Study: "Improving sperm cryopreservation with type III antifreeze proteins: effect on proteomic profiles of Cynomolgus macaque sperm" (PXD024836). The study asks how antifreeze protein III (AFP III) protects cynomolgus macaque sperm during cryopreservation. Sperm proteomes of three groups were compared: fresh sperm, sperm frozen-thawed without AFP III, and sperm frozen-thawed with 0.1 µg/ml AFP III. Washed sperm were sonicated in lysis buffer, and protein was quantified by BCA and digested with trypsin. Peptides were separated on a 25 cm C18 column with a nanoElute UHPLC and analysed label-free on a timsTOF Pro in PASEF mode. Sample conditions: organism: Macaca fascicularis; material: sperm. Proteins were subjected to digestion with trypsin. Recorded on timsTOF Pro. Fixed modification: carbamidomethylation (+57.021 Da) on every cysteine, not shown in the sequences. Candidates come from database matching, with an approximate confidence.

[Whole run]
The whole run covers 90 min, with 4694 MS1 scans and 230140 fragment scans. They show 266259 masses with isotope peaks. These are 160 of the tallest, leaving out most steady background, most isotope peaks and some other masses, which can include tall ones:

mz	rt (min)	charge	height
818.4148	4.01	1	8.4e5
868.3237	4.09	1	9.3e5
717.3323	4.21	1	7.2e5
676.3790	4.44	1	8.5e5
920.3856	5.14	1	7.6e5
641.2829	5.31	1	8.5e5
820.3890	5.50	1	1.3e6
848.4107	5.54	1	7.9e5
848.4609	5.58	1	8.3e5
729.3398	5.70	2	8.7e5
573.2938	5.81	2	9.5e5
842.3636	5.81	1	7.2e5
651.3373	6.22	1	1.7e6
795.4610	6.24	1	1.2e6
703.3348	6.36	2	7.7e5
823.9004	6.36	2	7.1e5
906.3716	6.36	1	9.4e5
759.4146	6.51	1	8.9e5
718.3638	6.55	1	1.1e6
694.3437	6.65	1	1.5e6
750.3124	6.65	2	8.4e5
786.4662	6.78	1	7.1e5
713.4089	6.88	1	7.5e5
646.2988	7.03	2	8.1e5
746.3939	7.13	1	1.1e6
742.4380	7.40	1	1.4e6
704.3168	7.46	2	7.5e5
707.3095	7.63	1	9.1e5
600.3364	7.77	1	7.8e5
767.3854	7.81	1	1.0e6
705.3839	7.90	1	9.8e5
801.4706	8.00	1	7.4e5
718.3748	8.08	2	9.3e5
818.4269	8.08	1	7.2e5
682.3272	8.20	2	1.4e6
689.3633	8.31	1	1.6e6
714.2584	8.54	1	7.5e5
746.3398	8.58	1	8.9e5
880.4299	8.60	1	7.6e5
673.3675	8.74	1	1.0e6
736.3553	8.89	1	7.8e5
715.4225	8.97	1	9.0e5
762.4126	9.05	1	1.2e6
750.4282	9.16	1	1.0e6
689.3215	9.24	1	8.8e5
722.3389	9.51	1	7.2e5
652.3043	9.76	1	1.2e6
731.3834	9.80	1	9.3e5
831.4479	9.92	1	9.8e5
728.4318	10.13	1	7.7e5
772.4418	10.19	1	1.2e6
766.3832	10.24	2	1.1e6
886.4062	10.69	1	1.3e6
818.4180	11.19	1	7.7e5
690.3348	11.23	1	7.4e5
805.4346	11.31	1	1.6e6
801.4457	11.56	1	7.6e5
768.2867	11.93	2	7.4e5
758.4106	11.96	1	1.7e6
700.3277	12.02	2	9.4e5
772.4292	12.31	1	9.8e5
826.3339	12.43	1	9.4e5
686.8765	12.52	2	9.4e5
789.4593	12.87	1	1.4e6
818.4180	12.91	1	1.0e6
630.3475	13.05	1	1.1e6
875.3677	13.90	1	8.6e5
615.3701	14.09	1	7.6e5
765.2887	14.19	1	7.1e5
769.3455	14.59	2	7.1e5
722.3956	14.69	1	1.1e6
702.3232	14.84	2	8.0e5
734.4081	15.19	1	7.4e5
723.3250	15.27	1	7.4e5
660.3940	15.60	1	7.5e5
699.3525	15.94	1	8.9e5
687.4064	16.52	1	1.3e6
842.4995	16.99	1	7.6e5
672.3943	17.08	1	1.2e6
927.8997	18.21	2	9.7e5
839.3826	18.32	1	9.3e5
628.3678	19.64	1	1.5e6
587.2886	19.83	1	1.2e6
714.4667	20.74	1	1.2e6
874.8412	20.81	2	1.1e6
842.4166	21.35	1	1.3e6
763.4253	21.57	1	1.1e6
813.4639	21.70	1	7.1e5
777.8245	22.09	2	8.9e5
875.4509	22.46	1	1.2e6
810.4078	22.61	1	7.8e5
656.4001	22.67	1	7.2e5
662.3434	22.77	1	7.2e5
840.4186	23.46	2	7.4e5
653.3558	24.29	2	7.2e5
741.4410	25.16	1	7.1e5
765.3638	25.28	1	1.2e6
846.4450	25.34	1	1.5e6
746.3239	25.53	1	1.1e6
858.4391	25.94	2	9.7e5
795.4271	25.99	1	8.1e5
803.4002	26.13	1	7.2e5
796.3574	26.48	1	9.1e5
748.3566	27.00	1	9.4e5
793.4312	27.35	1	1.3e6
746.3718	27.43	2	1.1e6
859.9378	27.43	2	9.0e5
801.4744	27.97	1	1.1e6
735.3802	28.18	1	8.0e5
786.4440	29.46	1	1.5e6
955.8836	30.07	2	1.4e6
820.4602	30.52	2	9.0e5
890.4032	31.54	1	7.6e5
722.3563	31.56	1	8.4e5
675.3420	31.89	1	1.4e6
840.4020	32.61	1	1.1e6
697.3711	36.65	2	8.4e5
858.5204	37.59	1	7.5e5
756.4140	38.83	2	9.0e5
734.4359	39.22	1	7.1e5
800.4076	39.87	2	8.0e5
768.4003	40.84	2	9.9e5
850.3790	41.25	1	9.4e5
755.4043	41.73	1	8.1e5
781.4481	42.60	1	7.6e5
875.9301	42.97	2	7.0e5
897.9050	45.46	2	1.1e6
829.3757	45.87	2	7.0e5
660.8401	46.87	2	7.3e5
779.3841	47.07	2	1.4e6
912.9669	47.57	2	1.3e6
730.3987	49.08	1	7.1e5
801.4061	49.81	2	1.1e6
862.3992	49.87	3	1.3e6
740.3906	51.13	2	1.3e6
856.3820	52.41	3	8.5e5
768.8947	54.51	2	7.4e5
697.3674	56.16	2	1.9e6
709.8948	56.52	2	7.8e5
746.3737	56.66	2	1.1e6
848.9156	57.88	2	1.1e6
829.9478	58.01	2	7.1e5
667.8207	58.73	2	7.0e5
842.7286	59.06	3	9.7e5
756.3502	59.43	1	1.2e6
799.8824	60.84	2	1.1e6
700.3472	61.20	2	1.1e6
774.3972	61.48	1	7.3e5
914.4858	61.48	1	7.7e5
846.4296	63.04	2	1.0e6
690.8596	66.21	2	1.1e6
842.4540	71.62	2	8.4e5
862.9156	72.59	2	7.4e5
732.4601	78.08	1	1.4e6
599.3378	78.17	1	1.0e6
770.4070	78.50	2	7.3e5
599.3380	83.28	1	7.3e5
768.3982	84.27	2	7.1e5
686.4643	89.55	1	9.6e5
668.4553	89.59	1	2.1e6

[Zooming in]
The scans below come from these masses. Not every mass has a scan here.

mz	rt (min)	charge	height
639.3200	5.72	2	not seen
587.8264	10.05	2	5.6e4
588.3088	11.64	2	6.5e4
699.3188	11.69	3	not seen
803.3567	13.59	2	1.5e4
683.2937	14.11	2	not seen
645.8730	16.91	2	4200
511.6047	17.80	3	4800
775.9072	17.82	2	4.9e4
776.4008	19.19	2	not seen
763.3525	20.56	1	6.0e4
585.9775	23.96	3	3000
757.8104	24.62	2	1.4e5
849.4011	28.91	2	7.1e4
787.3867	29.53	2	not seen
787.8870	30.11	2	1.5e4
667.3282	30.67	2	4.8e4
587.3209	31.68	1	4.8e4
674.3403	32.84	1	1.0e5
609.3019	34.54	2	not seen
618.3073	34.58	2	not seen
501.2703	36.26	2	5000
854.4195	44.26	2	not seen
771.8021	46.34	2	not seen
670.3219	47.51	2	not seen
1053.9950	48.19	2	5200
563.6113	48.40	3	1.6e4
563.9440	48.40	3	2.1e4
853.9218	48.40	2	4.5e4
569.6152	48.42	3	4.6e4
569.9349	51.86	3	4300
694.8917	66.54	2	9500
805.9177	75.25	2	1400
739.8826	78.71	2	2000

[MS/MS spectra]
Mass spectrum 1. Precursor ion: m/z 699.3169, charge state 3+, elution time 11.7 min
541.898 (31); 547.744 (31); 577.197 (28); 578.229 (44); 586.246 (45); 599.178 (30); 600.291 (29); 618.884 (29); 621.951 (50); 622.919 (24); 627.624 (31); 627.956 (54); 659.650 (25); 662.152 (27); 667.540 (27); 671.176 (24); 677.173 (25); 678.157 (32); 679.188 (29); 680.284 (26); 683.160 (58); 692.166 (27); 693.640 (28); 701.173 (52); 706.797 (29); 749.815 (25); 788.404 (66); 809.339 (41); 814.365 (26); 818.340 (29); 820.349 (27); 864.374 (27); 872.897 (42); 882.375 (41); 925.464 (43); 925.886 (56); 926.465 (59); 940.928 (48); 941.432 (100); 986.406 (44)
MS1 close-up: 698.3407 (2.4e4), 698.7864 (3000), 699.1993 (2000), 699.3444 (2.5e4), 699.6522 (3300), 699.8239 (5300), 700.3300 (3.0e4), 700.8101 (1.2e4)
Potential peptides:
* SQHSSSFSHWHQEGLDVK	60%
* anything else	40%
Assigned peaks: 941.432: y16²⁺ iso1, 788.404: y7, 925.886: b16²⁺, 627.956: y16³⁺ iso1, 940.928: y16²⁺, 586.246: b10²⁺, 925.464: y8, 627.624: y16³⁺, 693.640: precursor-NH3³⁺

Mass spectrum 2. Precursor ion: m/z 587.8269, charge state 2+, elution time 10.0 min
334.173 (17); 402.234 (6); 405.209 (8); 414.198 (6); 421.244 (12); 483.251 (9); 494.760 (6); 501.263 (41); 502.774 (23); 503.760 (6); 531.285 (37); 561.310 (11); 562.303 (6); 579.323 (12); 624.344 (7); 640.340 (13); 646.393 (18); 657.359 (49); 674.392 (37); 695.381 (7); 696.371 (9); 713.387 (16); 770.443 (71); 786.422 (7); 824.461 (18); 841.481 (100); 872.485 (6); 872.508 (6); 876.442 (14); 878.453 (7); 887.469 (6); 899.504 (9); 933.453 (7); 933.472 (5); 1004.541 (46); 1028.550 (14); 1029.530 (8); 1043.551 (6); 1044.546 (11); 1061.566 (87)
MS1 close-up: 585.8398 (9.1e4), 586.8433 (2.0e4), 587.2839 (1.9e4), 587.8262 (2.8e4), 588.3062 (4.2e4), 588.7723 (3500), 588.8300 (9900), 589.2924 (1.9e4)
Potential peptides:
* LGYALRPQEK	99%
Assigned peaks: 841.481: y7, 1061.566: y9, 770.443: y6, 657.359: y5, 1004.541: y8, 501.263: y4, 531.285: y9²⁺, 674.392: b6, 502.774: y8²⁺, 824.461: y7-NH3, 646.393: a6, 334.173: b3, 1028.550: b9, 640.340: y5-NH3, 421.244: y7²⁺, 1044.546: y9-NH3, 899.504: b8, 483.251: y4-H2O, 405.209: b4, 1043.551: y9-H2O

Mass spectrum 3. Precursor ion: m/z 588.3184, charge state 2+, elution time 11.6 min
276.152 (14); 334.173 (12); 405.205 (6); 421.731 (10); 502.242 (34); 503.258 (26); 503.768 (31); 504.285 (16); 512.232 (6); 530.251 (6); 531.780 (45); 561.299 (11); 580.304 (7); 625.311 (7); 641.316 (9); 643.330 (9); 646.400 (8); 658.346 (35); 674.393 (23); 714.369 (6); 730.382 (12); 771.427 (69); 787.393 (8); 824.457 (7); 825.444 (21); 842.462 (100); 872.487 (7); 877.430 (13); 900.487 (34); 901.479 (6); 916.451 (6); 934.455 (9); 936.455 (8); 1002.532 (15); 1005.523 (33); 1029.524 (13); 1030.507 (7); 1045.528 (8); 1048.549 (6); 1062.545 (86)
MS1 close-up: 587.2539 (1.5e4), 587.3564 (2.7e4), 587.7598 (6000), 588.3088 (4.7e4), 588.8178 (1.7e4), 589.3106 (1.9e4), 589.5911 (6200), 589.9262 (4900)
Compared with scan 2, this peptide measures about 0.98 Da heavier. Recurring here: scan 2's b3, b4 and b6. Moved by the same mass: that scan's b8 to 900.487, b9 to 1029.524, y4 to 502.242, y5 to 658.346, y6 to 771.427.
Potential peptides:
* LGYALRPQ[Deamidated]EK	98%
Assigned peaks: 842.462: y7, 1062.545: y9, 771.427: y6, 531.780: y9²⁺, 658.346: y5, 502.242: y4, 900.487: b8, 1005.523: y8, 503.258: y8²⁺, 674.393: b6, 825.444: y7-NH3, 504.285: internal YALR, 276.152: y2, 1029.524: b9, 334.173: b3, 421.731: y7²⁺, 641.316: y5-NH3, 1045.528: y9-NH3, 646.400: a6, 824.457: y7-H2O, 872.487: a8, 405.205: b4

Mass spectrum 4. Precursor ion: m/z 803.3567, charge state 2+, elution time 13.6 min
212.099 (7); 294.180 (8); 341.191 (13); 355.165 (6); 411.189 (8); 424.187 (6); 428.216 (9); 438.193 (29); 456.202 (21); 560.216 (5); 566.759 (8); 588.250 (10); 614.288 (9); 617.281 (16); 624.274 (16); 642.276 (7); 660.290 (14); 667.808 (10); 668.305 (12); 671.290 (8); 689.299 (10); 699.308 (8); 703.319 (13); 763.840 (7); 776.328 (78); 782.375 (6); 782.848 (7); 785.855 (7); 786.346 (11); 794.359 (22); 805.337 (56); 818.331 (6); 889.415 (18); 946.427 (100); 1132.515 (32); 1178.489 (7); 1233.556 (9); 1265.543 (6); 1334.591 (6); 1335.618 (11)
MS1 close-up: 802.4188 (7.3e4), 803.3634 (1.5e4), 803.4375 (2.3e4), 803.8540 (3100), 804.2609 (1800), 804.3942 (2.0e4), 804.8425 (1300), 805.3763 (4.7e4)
Potential peptides:
* EAATTWGLSTCSHGK	99%
Assigned peaks: 946.427: y9, 776.328: y7, 1132.515: y10, 794.359: precursor-H2O²⁺, 456.202: b5-H2O, 889.415: y8, 617.281: y11²⁺, 660.290: b6, 703.319: y13²⁺, 341.191: y3, 668.305: y12²⁺ iso1, 588.250: y5, 667.808: y12²⁺, 689.299: y6, 1233.556: y11, 428.216: y4, 671.290: y6-H2O, 566.759: y10²⁺, 699.308: b7-H2O, 411.189: y4-NH3, 642.276: b6-H2O, 1178.489: b11, 355.165: b4-H2O, 1265.543: b12, 1334.591: y12

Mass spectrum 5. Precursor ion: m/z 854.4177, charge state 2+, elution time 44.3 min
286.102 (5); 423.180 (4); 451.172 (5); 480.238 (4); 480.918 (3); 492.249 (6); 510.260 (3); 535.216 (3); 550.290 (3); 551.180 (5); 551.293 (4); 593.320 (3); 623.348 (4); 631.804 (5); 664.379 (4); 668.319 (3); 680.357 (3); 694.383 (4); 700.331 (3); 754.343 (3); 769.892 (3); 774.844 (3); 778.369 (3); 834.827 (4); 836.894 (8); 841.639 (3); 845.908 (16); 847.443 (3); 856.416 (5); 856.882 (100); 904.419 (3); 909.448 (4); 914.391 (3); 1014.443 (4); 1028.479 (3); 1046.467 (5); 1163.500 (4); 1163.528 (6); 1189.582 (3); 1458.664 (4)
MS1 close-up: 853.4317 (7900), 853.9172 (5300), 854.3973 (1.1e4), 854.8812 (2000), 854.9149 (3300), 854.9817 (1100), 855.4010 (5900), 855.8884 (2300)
Potential peptides:
* LHGTTLASDFN[Deamidated]DFIR	30%
* LHGTTLASDFNDFIR with an M+1 precursor	15%
* anything else	55%
Assigned peaks, taking the likeliest candidate: 845.908: precursor-NH3²⁺, 492.249: b5-H2O, 694.383: b7, 1014.443: y8, 623.348: b6, 550.290: y4, 510.260: b5

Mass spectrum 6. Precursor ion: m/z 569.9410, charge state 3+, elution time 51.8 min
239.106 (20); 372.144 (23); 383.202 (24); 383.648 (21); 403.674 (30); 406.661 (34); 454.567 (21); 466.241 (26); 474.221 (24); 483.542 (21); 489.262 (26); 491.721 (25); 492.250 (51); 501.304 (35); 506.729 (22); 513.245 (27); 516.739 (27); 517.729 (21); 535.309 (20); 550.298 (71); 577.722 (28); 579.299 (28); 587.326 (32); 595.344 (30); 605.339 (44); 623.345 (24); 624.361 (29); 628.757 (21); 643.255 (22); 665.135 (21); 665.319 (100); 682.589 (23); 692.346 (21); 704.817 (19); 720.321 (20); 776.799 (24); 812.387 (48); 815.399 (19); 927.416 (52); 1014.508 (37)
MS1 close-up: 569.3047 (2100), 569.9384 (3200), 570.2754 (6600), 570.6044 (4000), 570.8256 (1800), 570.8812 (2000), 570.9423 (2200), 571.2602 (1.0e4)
Potential peptides:
* LHGTTLASDFN[Deamidated]DFIR	90%
Assigned peaks: 665.319: y5, 550.298: y4, 927.416: y7, 492.250: b5-H2O, 812.387: y6, 605.339: b6-H2O, 513.245: b10-H2O²⁺, 623.345: b6

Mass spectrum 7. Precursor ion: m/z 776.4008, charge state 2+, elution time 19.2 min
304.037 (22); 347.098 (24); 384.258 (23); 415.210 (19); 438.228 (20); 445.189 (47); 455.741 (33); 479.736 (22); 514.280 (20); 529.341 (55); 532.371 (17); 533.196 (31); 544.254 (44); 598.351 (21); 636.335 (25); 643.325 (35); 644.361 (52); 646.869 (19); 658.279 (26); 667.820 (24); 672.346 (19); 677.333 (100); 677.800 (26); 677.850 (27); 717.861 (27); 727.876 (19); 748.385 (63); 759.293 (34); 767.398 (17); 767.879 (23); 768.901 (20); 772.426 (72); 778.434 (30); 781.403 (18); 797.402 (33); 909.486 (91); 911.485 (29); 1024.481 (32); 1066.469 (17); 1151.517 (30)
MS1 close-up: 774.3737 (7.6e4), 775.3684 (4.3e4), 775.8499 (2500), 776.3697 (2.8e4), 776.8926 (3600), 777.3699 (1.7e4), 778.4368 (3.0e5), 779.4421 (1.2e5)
Potential peptides:
* VVTDEVHQN[Deamidated]QILR	95%
Assigned peaks: 677.333: y11²⁺, 909.486: y7, 772.426: y6, 529.341: y4, 644.361: y5, 445.189: internal VTDE, 544.254: b5, 643.325: b6, 1151.517: b10, 717.861: y12-H2O²⁺, 767.879: precursor-NH3²⁺, 384.258: y3-NH3, 415.210: b4, 767.398: precursor-H2O²⁺

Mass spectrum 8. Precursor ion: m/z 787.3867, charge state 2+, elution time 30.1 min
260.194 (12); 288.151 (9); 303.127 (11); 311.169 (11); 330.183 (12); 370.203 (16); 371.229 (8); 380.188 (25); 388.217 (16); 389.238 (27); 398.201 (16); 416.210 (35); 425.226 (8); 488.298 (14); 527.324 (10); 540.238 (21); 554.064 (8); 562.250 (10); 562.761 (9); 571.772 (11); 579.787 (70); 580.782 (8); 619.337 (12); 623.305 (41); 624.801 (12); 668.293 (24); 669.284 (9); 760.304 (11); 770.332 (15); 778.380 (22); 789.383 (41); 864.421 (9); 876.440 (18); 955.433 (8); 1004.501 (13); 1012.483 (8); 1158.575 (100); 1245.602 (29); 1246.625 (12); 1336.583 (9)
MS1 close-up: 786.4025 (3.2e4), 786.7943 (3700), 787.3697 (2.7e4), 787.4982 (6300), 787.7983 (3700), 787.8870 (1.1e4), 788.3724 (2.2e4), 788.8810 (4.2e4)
Potential peptides:
* AGSLSPGQEQMVELK	99%
Assigned peaks: 1158.575: y10, 579.787: y10²⁺, 623.305: y11²⁺, 416.210: b5, 1245.602: y11, 389.238: y3, 778.380: precursor-H2O²⁺, 540.238: internal PGQEQ, 876.440: y7, 388.217: a5, 398.201: b5-H2O, 488.298: y4, 1004.501: y8, 619.337: y5, 260.194: y2, 311.169: b4-H2O, 288.151: internal SLS, 955.433: b10, 371.229: y3-H2O

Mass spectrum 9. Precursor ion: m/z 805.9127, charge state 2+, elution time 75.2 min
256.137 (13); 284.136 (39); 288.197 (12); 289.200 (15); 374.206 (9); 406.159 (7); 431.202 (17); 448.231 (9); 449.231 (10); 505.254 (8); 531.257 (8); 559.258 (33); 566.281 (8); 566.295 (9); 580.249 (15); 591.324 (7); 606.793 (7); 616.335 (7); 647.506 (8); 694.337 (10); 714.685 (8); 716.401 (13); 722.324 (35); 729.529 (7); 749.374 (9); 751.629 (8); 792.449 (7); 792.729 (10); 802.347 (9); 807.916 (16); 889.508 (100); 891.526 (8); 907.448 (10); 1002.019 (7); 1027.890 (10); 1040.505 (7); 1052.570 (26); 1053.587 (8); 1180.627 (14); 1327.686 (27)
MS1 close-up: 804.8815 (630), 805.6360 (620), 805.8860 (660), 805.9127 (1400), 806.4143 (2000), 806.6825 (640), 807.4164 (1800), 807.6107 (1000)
Potential peptides:
* PWFQYPIIYDIR	99%
Assigned peaks: 889.508: y7, 284.136: b2, 722.324: b5, 559.258: b4, 1327.686: y10, 1052.570: y8, 431.202: b3, 1180.627: y9, 256.137: a2, 288.197: y2, 374.206: internal YPI, 566.295: y4, 802.347: b6-NH3, 792.449: y6

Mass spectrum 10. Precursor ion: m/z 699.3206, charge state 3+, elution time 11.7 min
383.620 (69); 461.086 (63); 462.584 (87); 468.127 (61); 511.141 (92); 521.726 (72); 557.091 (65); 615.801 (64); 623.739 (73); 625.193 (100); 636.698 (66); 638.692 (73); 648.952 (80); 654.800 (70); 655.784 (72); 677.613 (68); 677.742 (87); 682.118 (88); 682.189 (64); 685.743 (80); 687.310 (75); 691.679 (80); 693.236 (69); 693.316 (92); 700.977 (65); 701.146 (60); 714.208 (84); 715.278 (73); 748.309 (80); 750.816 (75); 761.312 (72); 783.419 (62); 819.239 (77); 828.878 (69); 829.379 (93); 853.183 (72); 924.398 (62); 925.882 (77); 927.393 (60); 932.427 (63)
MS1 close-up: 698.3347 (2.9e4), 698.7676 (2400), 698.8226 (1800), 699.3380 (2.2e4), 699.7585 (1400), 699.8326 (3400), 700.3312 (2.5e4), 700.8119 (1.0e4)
Potential peptides:
* SQHSSSFSHWHQEGLDVK	60%
* anything else	40%
Assigned peaks: 829.379: y14²⁺ iso1, 693.316: precursor-H2O³⁺, 925.882: b16²⁺, 761.312: b7, 828.878: y14²⁺, 615.801: y10-H2O²⁺, 932.427: y16-NH3²⁺

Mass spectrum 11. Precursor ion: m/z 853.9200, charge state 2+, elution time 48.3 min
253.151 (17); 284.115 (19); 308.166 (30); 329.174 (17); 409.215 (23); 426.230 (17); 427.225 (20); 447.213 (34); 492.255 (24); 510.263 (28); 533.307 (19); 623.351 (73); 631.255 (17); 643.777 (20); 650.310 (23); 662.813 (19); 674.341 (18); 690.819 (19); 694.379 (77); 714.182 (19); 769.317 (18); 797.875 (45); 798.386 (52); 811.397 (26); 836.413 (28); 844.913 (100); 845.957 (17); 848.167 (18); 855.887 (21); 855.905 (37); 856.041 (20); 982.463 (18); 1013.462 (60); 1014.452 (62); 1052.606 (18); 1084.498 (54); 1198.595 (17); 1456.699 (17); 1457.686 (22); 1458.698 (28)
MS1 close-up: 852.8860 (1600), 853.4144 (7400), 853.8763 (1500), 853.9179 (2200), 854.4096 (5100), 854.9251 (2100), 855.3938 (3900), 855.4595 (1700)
Potential peptides:
* LHGTTLASDFNDFIR	99%
Assigned peaks: 844.913: precursor-H2O²⁺, 694.379: b7, 623.351: b6, 1013.462: y8, 1084.498: y9, 308.166: b3, 510.263: b5, 811.397: y6, 492.255: b5-H2O, 409.215: b4, 1456.699: y13

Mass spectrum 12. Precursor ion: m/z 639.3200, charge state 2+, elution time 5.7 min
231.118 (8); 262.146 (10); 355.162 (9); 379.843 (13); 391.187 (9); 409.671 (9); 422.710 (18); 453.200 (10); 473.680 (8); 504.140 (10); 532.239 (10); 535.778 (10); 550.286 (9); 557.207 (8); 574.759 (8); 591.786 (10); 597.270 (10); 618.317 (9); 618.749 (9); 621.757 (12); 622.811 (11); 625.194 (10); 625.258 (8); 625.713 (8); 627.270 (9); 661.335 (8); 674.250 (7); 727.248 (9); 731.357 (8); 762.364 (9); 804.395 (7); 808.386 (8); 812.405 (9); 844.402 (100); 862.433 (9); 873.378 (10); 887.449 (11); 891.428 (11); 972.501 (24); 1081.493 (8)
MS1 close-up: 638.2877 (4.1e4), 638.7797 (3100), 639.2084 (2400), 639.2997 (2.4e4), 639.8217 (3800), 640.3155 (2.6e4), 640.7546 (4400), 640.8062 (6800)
Potential peptides:
* [Glu->pyro-Glu]-EPPKPEQVESR	55%
* anything else	45%
Assigned peaks: 844.402: y7, 972.501: y8, 422.710: y7²⁺, 887.449: b8, 262.146: y2, 618.317: y5, 391.187: y3

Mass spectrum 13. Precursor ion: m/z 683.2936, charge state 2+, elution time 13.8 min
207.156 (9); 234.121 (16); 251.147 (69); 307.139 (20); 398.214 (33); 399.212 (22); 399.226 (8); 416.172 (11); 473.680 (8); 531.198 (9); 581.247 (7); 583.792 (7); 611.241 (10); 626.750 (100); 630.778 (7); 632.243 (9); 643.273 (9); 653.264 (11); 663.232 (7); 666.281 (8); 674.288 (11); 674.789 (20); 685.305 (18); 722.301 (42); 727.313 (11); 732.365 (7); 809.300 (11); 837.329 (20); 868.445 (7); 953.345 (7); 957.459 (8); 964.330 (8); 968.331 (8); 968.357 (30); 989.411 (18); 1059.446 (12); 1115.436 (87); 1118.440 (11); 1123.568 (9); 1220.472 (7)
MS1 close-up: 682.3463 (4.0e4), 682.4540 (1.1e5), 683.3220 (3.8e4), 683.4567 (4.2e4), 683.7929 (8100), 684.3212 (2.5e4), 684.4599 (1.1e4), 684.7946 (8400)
Potential peptides:
* LHFMDTENACK	99%
Assigned peaks: 626.750: y10²⁺, 1115.436: y9, 251.147: b2, 722.301: y6, 398.214: b3, 307.139: y2, 837.329: y7, 1059.446: b9, 416.172: internal HFM, 674.288: precursor-H2O²⁺, 727.313: b6-H2O, 531.198: internal HFMD

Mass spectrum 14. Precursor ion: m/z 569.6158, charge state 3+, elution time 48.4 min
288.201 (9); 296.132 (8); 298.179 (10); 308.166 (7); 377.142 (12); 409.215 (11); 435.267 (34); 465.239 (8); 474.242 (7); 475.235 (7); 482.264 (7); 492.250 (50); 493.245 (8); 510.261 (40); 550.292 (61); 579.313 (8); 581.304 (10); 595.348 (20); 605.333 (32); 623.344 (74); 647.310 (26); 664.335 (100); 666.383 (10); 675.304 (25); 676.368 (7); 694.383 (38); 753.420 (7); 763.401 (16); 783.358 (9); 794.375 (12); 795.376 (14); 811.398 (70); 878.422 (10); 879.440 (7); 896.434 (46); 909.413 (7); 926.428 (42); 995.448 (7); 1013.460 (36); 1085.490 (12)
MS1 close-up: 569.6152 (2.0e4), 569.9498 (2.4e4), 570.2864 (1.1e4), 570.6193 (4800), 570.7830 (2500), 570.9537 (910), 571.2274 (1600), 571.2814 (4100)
The same neutral mass as scan 11, in a different charge state and at about the same time. Shared peaks include that scan's b3, b4, b5, b6, b7, y6 and y8.
Potential peptides:
* LHGTTLASDFNDFIR	98%
Assigned peaks: 664.335: y5, 623.344: b6, 811.398: y6, 550.292: y4, 492.250: b5-H2O, 896.434: b9, 926.428: y7, 510.261: b5, 694.383: b7, 1013.460: y8, 435.267: y3, 605.333: b6-H2O, 647.310: y5-NH3, 595.348: a6, 763.401: b8-H2O, 377.142: internal DFN, 794.375: y6-NH3, 409.215: b4, 666.383: a7, 878.422: b9-H2O, 288.201: y2, 296.132: internal HGT, 308.166: b3, 676.368: b7-H2O, 482.264: a5, 995.448: y8-H2O

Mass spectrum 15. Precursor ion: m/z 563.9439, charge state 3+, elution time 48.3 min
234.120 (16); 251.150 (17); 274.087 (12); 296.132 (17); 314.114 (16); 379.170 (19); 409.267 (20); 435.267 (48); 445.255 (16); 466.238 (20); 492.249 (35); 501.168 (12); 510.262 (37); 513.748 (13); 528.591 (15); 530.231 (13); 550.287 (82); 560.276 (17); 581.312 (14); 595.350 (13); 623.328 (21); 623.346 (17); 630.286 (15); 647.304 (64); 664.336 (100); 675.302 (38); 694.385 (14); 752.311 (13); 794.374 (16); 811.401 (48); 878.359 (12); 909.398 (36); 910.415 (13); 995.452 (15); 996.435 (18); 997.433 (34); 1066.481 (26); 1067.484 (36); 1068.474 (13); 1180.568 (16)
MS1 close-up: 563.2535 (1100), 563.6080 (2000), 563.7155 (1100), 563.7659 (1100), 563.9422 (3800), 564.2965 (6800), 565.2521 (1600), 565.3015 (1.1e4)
Potential peptides: unidentified

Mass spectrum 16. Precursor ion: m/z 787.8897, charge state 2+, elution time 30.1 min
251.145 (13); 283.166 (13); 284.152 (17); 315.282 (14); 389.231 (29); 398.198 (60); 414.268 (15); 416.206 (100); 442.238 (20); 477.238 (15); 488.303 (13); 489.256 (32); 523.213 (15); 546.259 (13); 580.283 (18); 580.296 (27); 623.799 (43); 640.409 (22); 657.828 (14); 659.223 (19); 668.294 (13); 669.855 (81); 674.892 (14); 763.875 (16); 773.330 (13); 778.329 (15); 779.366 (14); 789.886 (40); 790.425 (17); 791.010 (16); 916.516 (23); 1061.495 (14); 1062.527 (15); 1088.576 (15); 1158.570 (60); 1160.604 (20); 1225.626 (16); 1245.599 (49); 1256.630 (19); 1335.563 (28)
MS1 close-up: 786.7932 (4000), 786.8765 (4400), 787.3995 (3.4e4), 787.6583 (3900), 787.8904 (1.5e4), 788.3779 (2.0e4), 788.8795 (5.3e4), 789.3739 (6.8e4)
Potential peptides:
* AGSLSPGQEQMVELK with an M+1 precursor	50%
* anything else	50%
Assigned peaks: 416.206: b5, 398.198: b5-H2O, 1158.570: y10, 1245.599: y11, 488.303: y4

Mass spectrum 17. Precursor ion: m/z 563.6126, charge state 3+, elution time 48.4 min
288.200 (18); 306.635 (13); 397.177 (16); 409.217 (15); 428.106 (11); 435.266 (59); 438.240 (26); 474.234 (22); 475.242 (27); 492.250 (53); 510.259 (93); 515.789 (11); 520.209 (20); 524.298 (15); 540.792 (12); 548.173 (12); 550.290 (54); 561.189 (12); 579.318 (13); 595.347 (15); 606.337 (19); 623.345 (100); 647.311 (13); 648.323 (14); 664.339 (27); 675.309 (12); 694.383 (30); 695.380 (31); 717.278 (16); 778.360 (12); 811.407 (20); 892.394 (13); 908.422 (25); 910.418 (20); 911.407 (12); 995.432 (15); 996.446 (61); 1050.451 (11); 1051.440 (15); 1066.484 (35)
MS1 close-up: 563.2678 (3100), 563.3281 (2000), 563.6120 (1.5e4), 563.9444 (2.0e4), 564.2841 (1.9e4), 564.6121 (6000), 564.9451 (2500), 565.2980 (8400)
Against scan 11, the neutral mass is about 18.01 Da lighter. Shared peaks include scan 11's b4, b5, b6, b7 and y6. Moved by the same mass: scan 11's y8 to 995.432, y9 to 1066.484.
Potential peptides:
* LHGTTLASD[Dehydrated]FNDFIR	80%
* LHGTTLAS[Dehydrated]DFNDFIR	5%
Assigned peaks, taking the likeliest candidate: 623.345: b6, 510.259: b5, 435.266: y3, 550.290: y4, 492.250: b5-H2O, 1066.484: y9, 694.383: b7, 664.339: y5, 908.422: y7, 811.407: y6, 288.200: y2, 397.177: internal HGTT, 595.347: a6, 409.217: b4, 995.432: y8, 647.311: y5-NH3

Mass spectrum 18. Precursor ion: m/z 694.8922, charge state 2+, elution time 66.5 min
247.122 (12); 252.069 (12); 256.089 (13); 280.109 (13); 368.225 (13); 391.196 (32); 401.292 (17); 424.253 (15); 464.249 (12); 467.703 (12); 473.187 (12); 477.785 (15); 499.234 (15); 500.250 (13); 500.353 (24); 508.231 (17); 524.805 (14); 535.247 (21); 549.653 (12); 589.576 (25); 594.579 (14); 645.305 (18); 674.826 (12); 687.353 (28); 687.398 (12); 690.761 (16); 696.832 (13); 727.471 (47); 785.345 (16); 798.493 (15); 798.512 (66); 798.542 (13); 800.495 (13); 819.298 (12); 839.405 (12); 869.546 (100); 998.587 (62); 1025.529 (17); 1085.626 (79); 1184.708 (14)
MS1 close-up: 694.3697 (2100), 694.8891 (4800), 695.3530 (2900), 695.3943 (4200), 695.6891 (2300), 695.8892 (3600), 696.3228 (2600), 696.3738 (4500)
Potential peptides:
* GFVSEAANLVLLR	99%
Assigned peaks: 869.546: y8, 1085.626: y10, 798.512: y7, 998.587: y9, 727.471: y6, 391.196: b4, 500.353: y4, 401.292: y3, 1184.708: y11

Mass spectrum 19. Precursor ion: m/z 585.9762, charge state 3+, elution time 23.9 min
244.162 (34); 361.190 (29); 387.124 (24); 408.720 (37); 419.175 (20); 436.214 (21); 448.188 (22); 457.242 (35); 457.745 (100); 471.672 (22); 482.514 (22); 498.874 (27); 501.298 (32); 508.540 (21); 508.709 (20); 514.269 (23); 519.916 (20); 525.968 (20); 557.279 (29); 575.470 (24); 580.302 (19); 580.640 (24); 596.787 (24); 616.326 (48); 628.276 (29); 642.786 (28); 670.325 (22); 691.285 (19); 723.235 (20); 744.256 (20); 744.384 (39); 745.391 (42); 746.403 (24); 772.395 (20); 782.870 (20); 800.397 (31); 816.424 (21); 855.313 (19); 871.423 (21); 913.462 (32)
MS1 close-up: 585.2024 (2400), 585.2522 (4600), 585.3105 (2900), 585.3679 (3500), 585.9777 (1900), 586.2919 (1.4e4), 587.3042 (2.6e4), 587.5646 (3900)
Potential peptides:
* PGPHKDPALVQDSGLPK	90%
Assigned peaks: 616.326: y6, 744.384: y7, 457.242: b9²⁺, 244.162: y2, 501.298: y5, 913.462: b9, 800.397: b8, 580.640: precursor-NH3³⁺ iso1, 580.302: precursor-NH3³⁺

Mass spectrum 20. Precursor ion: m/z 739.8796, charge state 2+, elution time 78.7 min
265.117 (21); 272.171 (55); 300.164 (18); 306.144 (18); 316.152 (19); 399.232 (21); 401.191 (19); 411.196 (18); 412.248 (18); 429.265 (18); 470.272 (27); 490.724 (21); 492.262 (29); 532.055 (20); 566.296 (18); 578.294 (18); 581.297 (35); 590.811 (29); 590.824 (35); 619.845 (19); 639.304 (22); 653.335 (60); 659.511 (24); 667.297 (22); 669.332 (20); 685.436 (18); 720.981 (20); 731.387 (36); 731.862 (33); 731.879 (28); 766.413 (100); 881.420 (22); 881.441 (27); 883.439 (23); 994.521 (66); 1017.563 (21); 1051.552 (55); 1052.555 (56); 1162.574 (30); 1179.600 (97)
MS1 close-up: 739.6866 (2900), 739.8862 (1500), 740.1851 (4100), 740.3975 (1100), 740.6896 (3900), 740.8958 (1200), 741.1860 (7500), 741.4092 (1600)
Potential peptides:
* WLQGLDLSFFPR	90%
Assigned peaks: 766.413: y6, 1179.600: y10, 994.521: y8, 653.335: y5, 1052.555: y9 iso1, 272.171: y2, 1051.552: y9, 581.297: b5-NH3, 1162.574: y10-NH3, 881.441: y7, 411.196: b3-NH3, 566.296: y4, 300.164: b2, 412.248: internal LQGL

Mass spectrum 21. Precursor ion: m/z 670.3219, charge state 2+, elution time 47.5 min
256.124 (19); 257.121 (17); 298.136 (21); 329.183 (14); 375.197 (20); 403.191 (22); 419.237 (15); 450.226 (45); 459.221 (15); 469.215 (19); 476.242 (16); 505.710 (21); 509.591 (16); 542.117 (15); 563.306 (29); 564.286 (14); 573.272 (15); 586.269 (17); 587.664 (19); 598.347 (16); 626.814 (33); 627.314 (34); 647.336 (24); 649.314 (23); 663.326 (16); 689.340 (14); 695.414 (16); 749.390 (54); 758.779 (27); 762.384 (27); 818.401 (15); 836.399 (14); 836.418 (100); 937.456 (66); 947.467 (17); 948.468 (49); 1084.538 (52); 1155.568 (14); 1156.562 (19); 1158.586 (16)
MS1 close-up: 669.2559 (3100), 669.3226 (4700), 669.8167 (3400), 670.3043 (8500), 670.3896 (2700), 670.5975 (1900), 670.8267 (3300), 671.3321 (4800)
Potential peptides:
* SPAFTSWLSTSR	90%
Assigned peaks: 836.418: y7, 937.456: y8, 749.390: y6, 1084.538: y9, 450.226: y4, 627.314: y11²⁺ iso1, 626.814: y11²⁺, 563.306: y5, 403.191: b4, 375.197: y6²⁺, 256.124: b3, 1156.562: y10 iso1, 818.401: y7-H2O, 573.272: b6-H2O, 1155.568: y10

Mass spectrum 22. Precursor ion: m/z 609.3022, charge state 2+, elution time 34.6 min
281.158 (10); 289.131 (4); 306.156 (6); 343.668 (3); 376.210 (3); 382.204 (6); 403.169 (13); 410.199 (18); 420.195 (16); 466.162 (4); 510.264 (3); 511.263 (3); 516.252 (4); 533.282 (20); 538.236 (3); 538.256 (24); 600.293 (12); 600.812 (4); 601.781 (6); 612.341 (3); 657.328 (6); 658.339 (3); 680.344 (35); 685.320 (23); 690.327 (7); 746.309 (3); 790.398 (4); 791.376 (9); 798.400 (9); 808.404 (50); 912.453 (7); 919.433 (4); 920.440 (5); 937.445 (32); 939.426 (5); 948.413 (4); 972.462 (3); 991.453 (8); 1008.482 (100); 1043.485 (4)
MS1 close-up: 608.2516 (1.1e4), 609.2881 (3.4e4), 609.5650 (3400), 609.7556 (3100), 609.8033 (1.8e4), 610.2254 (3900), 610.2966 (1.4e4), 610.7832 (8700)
Potential peptides: unassigned

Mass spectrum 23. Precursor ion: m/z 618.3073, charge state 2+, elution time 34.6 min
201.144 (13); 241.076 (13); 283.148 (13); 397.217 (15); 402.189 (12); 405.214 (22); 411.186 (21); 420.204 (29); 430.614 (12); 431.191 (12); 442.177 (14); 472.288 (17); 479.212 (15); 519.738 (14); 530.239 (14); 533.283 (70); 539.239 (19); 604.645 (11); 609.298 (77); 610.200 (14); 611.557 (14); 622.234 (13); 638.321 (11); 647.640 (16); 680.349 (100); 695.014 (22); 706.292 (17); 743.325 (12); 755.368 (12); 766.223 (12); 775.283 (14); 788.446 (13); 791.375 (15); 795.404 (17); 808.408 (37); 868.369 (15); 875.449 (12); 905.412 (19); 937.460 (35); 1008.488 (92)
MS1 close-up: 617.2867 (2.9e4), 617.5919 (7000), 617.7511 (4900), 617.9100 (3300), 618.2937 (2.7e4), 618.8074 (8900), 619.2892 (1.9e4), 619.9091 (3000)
Potential peptides:
* QVAEQFLNMR	99%
Assigned peaks: 680.349: y5, 1008.488: y8, 609.298: precursor-H2O²⁺, 533.283: y4, 808.408: y6, 937.460: y7, 420.204: y3, 411.186: b4-NH3, 539.239: b5-NH3, 791.375: y6-NH3, 402.189: y3-H2O

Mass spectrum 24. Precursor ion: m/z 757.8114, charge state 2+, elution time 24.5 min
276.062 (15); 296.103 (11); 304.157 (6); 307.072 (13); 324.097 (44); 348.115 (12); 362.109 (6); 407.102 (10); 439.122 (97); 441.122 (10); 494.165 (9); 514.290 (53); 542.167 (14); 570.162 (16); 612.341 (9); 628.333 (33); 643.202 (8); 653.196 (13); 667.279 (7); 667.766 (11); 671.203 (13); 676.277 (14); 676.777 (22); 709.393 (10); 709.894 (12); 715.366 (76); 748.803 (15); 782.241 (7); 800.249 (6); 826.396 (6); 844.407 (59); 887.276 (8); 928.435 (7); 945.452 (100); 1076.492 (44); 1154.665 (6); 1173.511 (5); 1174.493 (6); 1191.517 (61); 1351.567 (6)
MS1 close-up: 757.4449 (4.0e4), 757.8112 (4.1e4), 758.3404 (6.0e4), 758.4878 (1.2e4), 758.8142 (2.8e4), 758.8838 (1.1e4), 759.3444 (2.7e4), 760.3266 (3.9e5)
Potential peptides:
* YCDMTESNPLER	99%
Assigned peaks: 945.452: y8, 439.122: b3, 715.366: y6, 1191.517: y10, 844.407: y7, 514.290: y4, 1076.492: y9, 324.097: b2, 628.333: y5, 676.777: y11²⁺ iso1, 570.162: b4, 276.062: internal CD, 748.803: precursor-H2O²⁺, 676.277: y11²⁺, 542.167: a4, 671.203: b5, 653.196: b5-H2O, 348.115: internal DMT, 296.103: a2, 667.766: y11-NH3²⁺, 407.102: internal CDM, 887.276: b7, 928.435: y8-NH3, 782.241: b6-H2O, 667.279: y11-H2O²⁺, 800.249: b6, 1174.493: y10-NH3, 304.157: y2, 826.396: y7-H2O, 1173.511: y10-H2O

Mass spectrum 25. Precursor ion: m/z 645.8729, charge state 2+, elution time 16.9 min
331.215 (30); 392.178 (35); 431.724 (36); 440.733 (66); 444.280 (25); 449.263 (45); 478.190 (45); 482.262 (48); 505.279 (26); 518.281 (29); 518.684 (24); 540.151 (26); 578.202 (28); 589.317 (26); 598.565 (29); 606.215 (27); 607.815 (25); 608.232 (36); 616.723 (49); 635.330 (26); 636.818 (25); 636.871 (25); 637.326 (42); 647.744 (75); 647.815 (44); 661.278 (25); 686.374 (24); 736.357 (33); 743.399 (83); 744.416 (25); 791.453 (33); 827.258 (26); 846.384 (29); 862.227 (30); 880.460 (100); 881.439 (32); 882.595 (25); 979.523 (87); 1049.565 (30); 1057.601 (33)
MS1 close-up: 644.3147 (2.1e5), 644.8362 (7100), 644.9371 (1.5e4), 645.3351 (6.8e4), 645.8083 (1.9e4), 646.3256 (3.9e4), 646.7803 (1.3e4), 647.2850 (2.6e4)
Potential peptides:
* IVVVHGGGAGPISK	90%
Assigned peaks: 880.460: y10, 979.523: y11, 743.399: y9, 440.733: y10²⁺, 431.724: y10-H2O²⁺, 1057.601: b12, 636.871: precursor-H2O²⁺, 444.280: y4, 686.374: y8

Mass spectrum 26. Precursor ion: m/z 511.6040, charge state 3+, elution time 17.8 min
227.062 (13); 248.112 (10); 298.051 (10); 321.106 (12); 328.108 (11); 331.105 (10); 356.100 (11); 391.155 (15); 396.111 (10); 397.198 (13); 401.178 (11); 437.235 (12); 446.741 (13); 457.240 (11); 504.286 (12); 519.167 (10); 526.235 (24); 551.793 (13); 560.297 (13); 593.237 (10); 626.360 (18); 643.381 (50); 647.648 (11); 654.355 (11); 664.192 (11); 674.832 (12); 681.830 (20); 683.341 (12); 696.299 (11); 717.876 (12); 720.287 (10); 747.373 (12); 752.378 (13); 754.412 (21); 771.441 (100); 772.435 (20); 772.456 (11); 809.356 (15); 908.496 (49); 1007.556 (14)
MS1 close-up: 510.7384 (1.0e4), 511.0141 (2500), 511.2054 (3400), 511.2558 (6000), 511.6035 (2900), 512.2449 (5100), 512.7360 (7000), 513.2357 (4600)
Potential peptides:
* VVT[Dehydrated]DEVHQNQILR	15%
* VVTD[Dehydrated]EVHQNQILR	10%
* VVTDE[Dehydrated]VHQNQILR	10%
* anything else	65%
Assigned peaks, taking the likeliest candidate: 771.441: y6, 643.381: y5, 908.496: y7, 526.235: b5, 754.412: y6-NH3, 626.360: y5-NH3, 1007.556: y8, 397.198: b4, 560.297: y9-NH3²⁺, 504.286: y8²⁺, 328.108: internal T[Dehydrated]DE

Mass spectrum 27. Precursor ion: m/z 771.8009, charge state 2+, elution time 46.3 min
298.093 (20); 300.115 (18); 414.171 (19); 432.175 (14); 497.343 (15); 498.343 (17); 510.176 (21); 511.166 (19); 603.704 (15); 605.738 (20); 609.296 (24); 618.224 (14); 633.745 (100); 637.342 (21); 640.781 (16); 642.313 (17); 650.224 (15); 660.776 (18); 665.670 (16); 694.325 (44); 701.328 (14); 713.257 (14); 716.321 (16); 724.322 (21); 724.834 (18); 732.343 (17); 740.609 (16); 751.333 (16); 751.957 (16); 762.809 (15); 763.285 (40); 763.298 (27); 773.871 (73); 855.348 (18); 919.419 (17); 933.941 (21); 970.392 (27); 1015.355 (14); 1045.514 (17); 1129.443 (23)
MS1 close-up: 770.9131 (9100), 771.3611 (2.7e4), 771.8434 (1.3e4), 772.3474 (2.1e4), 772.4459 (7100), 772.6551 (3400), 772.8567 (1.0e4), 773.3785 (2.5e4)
Potential peptides:
* EFHCNMDGYVDR	70%
* anything else	30%
Assigned peaks: 633.745: y10²⁺, 763.298: precursor-NH3²⁺, 609.296: y5, 1129.443: y9, 724.322: y6, 414.171: b3, 855.348: y7, 762.809: precursor-H2O²⁺, 618.224: b10-H2O²⁺

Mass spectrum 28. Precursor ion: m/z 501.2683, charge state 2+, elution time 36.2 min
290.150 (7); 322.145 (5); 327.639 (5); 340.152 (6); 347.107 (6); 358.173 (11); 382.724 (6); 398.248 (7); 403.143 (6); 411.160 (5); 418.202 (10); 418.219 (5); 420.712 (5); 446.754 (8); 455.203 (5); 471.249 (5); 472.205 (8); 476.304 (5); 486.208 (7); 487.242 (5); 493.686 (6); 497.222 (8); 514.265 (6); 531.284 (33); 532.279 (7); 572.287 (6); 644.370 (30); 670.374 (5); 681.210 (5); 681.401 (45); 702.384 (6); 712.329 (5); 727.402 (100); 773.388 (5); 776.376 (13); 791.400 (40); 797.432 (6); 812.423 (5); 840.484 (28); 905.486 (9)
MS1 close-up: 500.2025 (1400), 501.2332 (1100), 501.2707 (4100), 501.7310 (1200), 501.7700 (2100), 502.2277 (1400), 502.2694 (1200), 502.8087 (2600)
Potential peptides:
* PIM[Oxidation]ILQDR	99%
Assigned peaks: 727.402: y6-CH4SO, 791.400: y6, 531.284: y4, 644.370: y5, 840.484: y7-CH4SO, 358.173: b3, 418.202: y3, 290.150: y2, 514.265: y4-NH3, 773.388: y6-H2O

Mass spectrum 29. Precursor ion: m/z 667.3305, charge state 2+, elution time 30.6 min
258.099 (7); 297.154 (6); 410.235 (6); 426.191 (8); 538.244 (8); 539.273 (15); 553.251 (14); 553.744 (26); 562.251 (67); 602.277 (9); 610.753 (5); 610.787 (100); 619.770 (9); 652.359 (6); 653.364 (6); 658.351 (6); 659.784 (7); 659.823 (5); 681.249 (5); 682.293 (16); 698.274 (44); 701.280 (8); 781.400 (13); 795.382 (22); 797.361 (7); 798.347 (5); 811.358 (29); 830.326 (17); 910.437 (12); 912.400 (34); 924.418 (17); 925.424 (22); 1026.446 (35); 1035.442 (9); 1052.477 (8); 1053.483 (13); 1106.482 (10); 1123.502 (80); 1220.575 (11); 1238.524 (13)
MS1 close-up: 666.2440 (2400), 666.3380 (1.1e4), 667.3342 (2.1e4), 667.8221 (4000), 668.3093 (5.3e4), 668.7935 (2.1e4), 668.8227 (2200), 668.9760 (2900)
Potential peptides:
* LPAQELEEYNK	99%
Assigned peaks: 610.787: y10²⁺, 1123.502: y9, 562.251: y9²⁺, 553.744: y9-NH3²⁺, 795.382: y6, 924.418: y7, 682.293: y5, 539.273: b5, 553.251: y4, 781.400: b7, 910.437: b8, 1220.575: y10, 1106.482: y9-NH3, 1035.442: y8-NH3, 602.277: y10-NH3²⁺, 426.191: internal PAQE, 1052.477: y8, 410.235: b4, 297.154: internal PAQ, 652.359: b6

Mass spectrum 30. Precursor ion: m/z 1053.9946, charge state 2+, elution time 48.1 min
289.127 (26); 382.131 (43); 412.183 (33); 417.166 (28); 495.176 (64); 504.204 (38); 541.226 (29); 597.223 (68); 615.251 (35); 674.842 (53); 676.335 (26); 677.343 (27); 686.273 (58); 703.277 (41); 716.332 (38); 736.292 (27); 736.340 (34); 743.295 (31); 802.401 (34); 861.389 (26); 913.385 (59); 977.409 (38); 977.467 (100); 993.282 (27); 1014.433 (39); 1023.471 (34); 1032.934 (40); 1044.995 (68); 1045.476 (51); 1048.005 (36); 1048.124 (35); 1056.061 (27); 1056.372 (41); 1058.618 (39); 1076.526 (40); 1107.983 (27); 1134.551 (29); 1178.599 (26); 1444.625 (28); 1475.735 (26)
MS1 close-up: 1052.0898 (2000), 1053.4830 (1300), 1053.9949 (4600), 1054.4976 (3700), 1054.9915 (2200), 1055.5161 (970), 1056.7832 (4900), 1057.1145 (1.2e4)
Potential peptides:
* QSGGSSQAGAVTVSDVQELMR	90%
Assigned peaks: 977.467: y8, 1044.995: precursor-H2O²⁺, 913.385: b11-NH3, 686.273: b8-NH3, 1045.476: precursor-NH3²⁺, 1076.526: y9, 1014.433: b12-NH3, 504.204: b6, 802.401: y15²⁺, 743.295: b9-NH3, 417.166: b5, 1475.735: y14, 289.127: y2-NH3, 676.335: y5

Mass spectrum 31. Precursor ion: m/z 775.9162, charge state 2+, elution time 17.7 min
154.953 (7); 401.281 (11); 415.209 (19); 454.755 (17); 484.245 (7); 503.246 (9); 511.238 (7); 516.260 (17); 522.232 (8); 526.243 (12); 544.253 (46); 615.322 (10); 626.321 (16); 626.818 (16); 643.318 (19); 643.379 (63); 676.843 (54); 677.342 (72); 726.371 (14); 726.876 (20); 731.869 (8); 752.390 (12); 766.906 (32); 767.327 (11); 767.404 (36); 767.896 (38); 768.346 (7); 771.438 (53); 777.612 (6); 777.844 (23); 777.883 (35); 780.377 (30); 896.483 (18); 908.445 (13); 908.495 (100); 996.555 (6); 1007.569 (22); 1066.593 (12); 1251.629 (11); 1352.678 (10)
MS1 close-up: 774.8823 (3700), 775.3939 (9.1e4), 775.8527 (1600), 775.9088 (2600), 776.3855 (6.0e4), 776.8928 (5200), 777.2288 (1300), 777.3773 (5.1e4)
Compared with scan 7, the neutral mass is about 0.97 Da lighter. Shared peaks include that scan's b4, b5 and b6. Moved by the same mass, divided by the ion's charge: scan 7's y5 to 643.379, y11²⁺ to 676.843.
Potential peptides:
* VVTDEVHQNQILR	90%
Assigned peaks: 908.495: y7, 677.342: y11²⁺ iso1, 643.379: y5, 676.843: y11²⁺, 771.438: y6, 544.253: b5, 767.404: precursor-NH3²⁺, 766.906: precursor-H2O²⁺, 780.377: b7, 1007.569: y8, 726.876: y12²⁺ iso1, 643.318: b6, 415.209: b4, 454.755: y7²⁺, 516.260: a5, 626.818: y10²⁺ iso1, 626.321: y10²⁺, 726.371: y12²⁺, 908.445: b8, 752.390: a7, 526.243: b5-H2O, 1251.629: y10, 401.281: y3, 1352.678: y11, 484.245: internal QNQI

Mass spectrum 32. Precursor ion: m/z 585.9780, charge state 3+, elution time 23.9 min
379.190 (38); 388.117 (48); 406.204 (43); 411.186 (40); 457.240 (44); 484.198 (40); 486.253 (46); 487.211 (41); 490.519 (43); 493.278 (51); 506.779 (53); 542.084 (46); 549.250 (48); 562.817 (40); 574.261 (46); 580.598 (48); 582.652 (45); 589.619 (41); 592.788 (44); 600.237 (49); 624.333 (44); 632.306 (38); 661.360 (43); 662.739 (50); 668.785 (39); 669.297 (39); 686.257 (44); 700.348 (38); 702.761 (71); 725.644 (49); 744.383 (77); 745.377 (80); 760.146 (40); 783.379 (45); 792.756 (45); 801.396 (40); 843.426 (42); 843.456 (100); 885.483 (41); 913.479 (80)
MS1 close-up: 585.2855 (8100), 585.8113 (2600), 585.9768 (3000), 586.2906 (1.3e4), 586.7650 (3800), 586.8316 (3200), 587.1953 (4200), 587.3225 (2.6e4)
Same precursor as scan 19 and at about the same time. The peaks in common include that scan's b9, b9²⁺ and y7.
Potential peptides:
* PGPHKDPALVQDSGLPK	50%
* anything else	50%
Assigned peaks: 843.456: y8, 913.479: b9, 744.383: y7, 506.779: b10²⁺, 783.379: b8-NH3, 624.333: internal PALVQD, 457.240: b9²⁺, 885.483: a9, 562.817: y11²⁺, 632.306: b6, 700.348: b14²⁺

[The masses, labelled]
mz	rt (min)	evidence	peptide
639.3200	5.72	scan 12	[Glu->pyro-Glu]-EPPKPEQVESR (uncertain)
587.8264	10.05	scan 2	LGYALRPQEK
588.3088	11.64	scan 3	LGYALRPQ[Deamidated]EK
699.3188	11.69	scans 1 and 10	SQHSSSFSHWHQEGLDVK (uncertain)
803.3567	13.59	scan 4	EAATTWGLSTCSHGK
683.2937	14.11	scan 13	LHFMDTENACK
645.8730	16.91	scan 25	IVVVHGGGAGPISK
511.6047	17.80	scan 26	VVT[Dehydrated]DEVHQNQILR (only a guess)
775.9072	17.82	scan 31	VVTDEVHQNQILR
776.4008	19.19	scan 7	VVTDEVHQN[Deamidated]QILR
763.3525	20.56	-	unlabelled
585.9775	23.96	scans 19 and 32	PGPHKDPALVQDSGLPK
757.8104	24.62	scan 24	YCDMTESNPLER
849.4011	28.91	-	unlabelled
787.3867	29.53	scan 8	AGSLSPGQEQMVELK
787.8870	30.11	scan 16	AGSLSPGQEQMVELK with an M+1 precursor (uncertain)
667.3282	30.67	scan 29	LPAQELEEYNK
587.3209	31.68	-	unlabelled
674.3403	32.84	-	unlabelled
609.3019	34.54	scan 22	unlabelled
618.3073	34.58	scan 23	QVAEQFLNMR
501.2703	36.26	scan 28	PIM[Oxidation]ILQDR
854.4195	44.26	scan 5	LHGTTLASDFN[Deamidated]DFIR (only a guess)
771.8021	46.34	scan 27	EFHCNMDGYVDR (uncertain)
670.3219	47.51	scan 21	SPAFTSWLSTSR
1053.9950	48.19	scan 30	QSGGSSQAGAVTVSDVQELMR
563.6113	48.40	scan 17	LHGTTLASD[Dehydrated]FNDFIR (site uncertain)
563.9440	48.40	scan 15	unlabelled
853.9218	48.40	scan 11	LHGTTLASDFNDFIR
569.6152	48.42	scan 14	LHGTTLASDFNDFIR
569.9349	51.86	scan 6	LHGTTLASDFN[Deamidated]DFIR
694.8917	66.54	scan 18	GFVSEAANLVLLR
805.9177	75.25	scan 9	PWFQYPIIYDIR
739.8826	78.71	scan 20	WLQGLDLSFFPR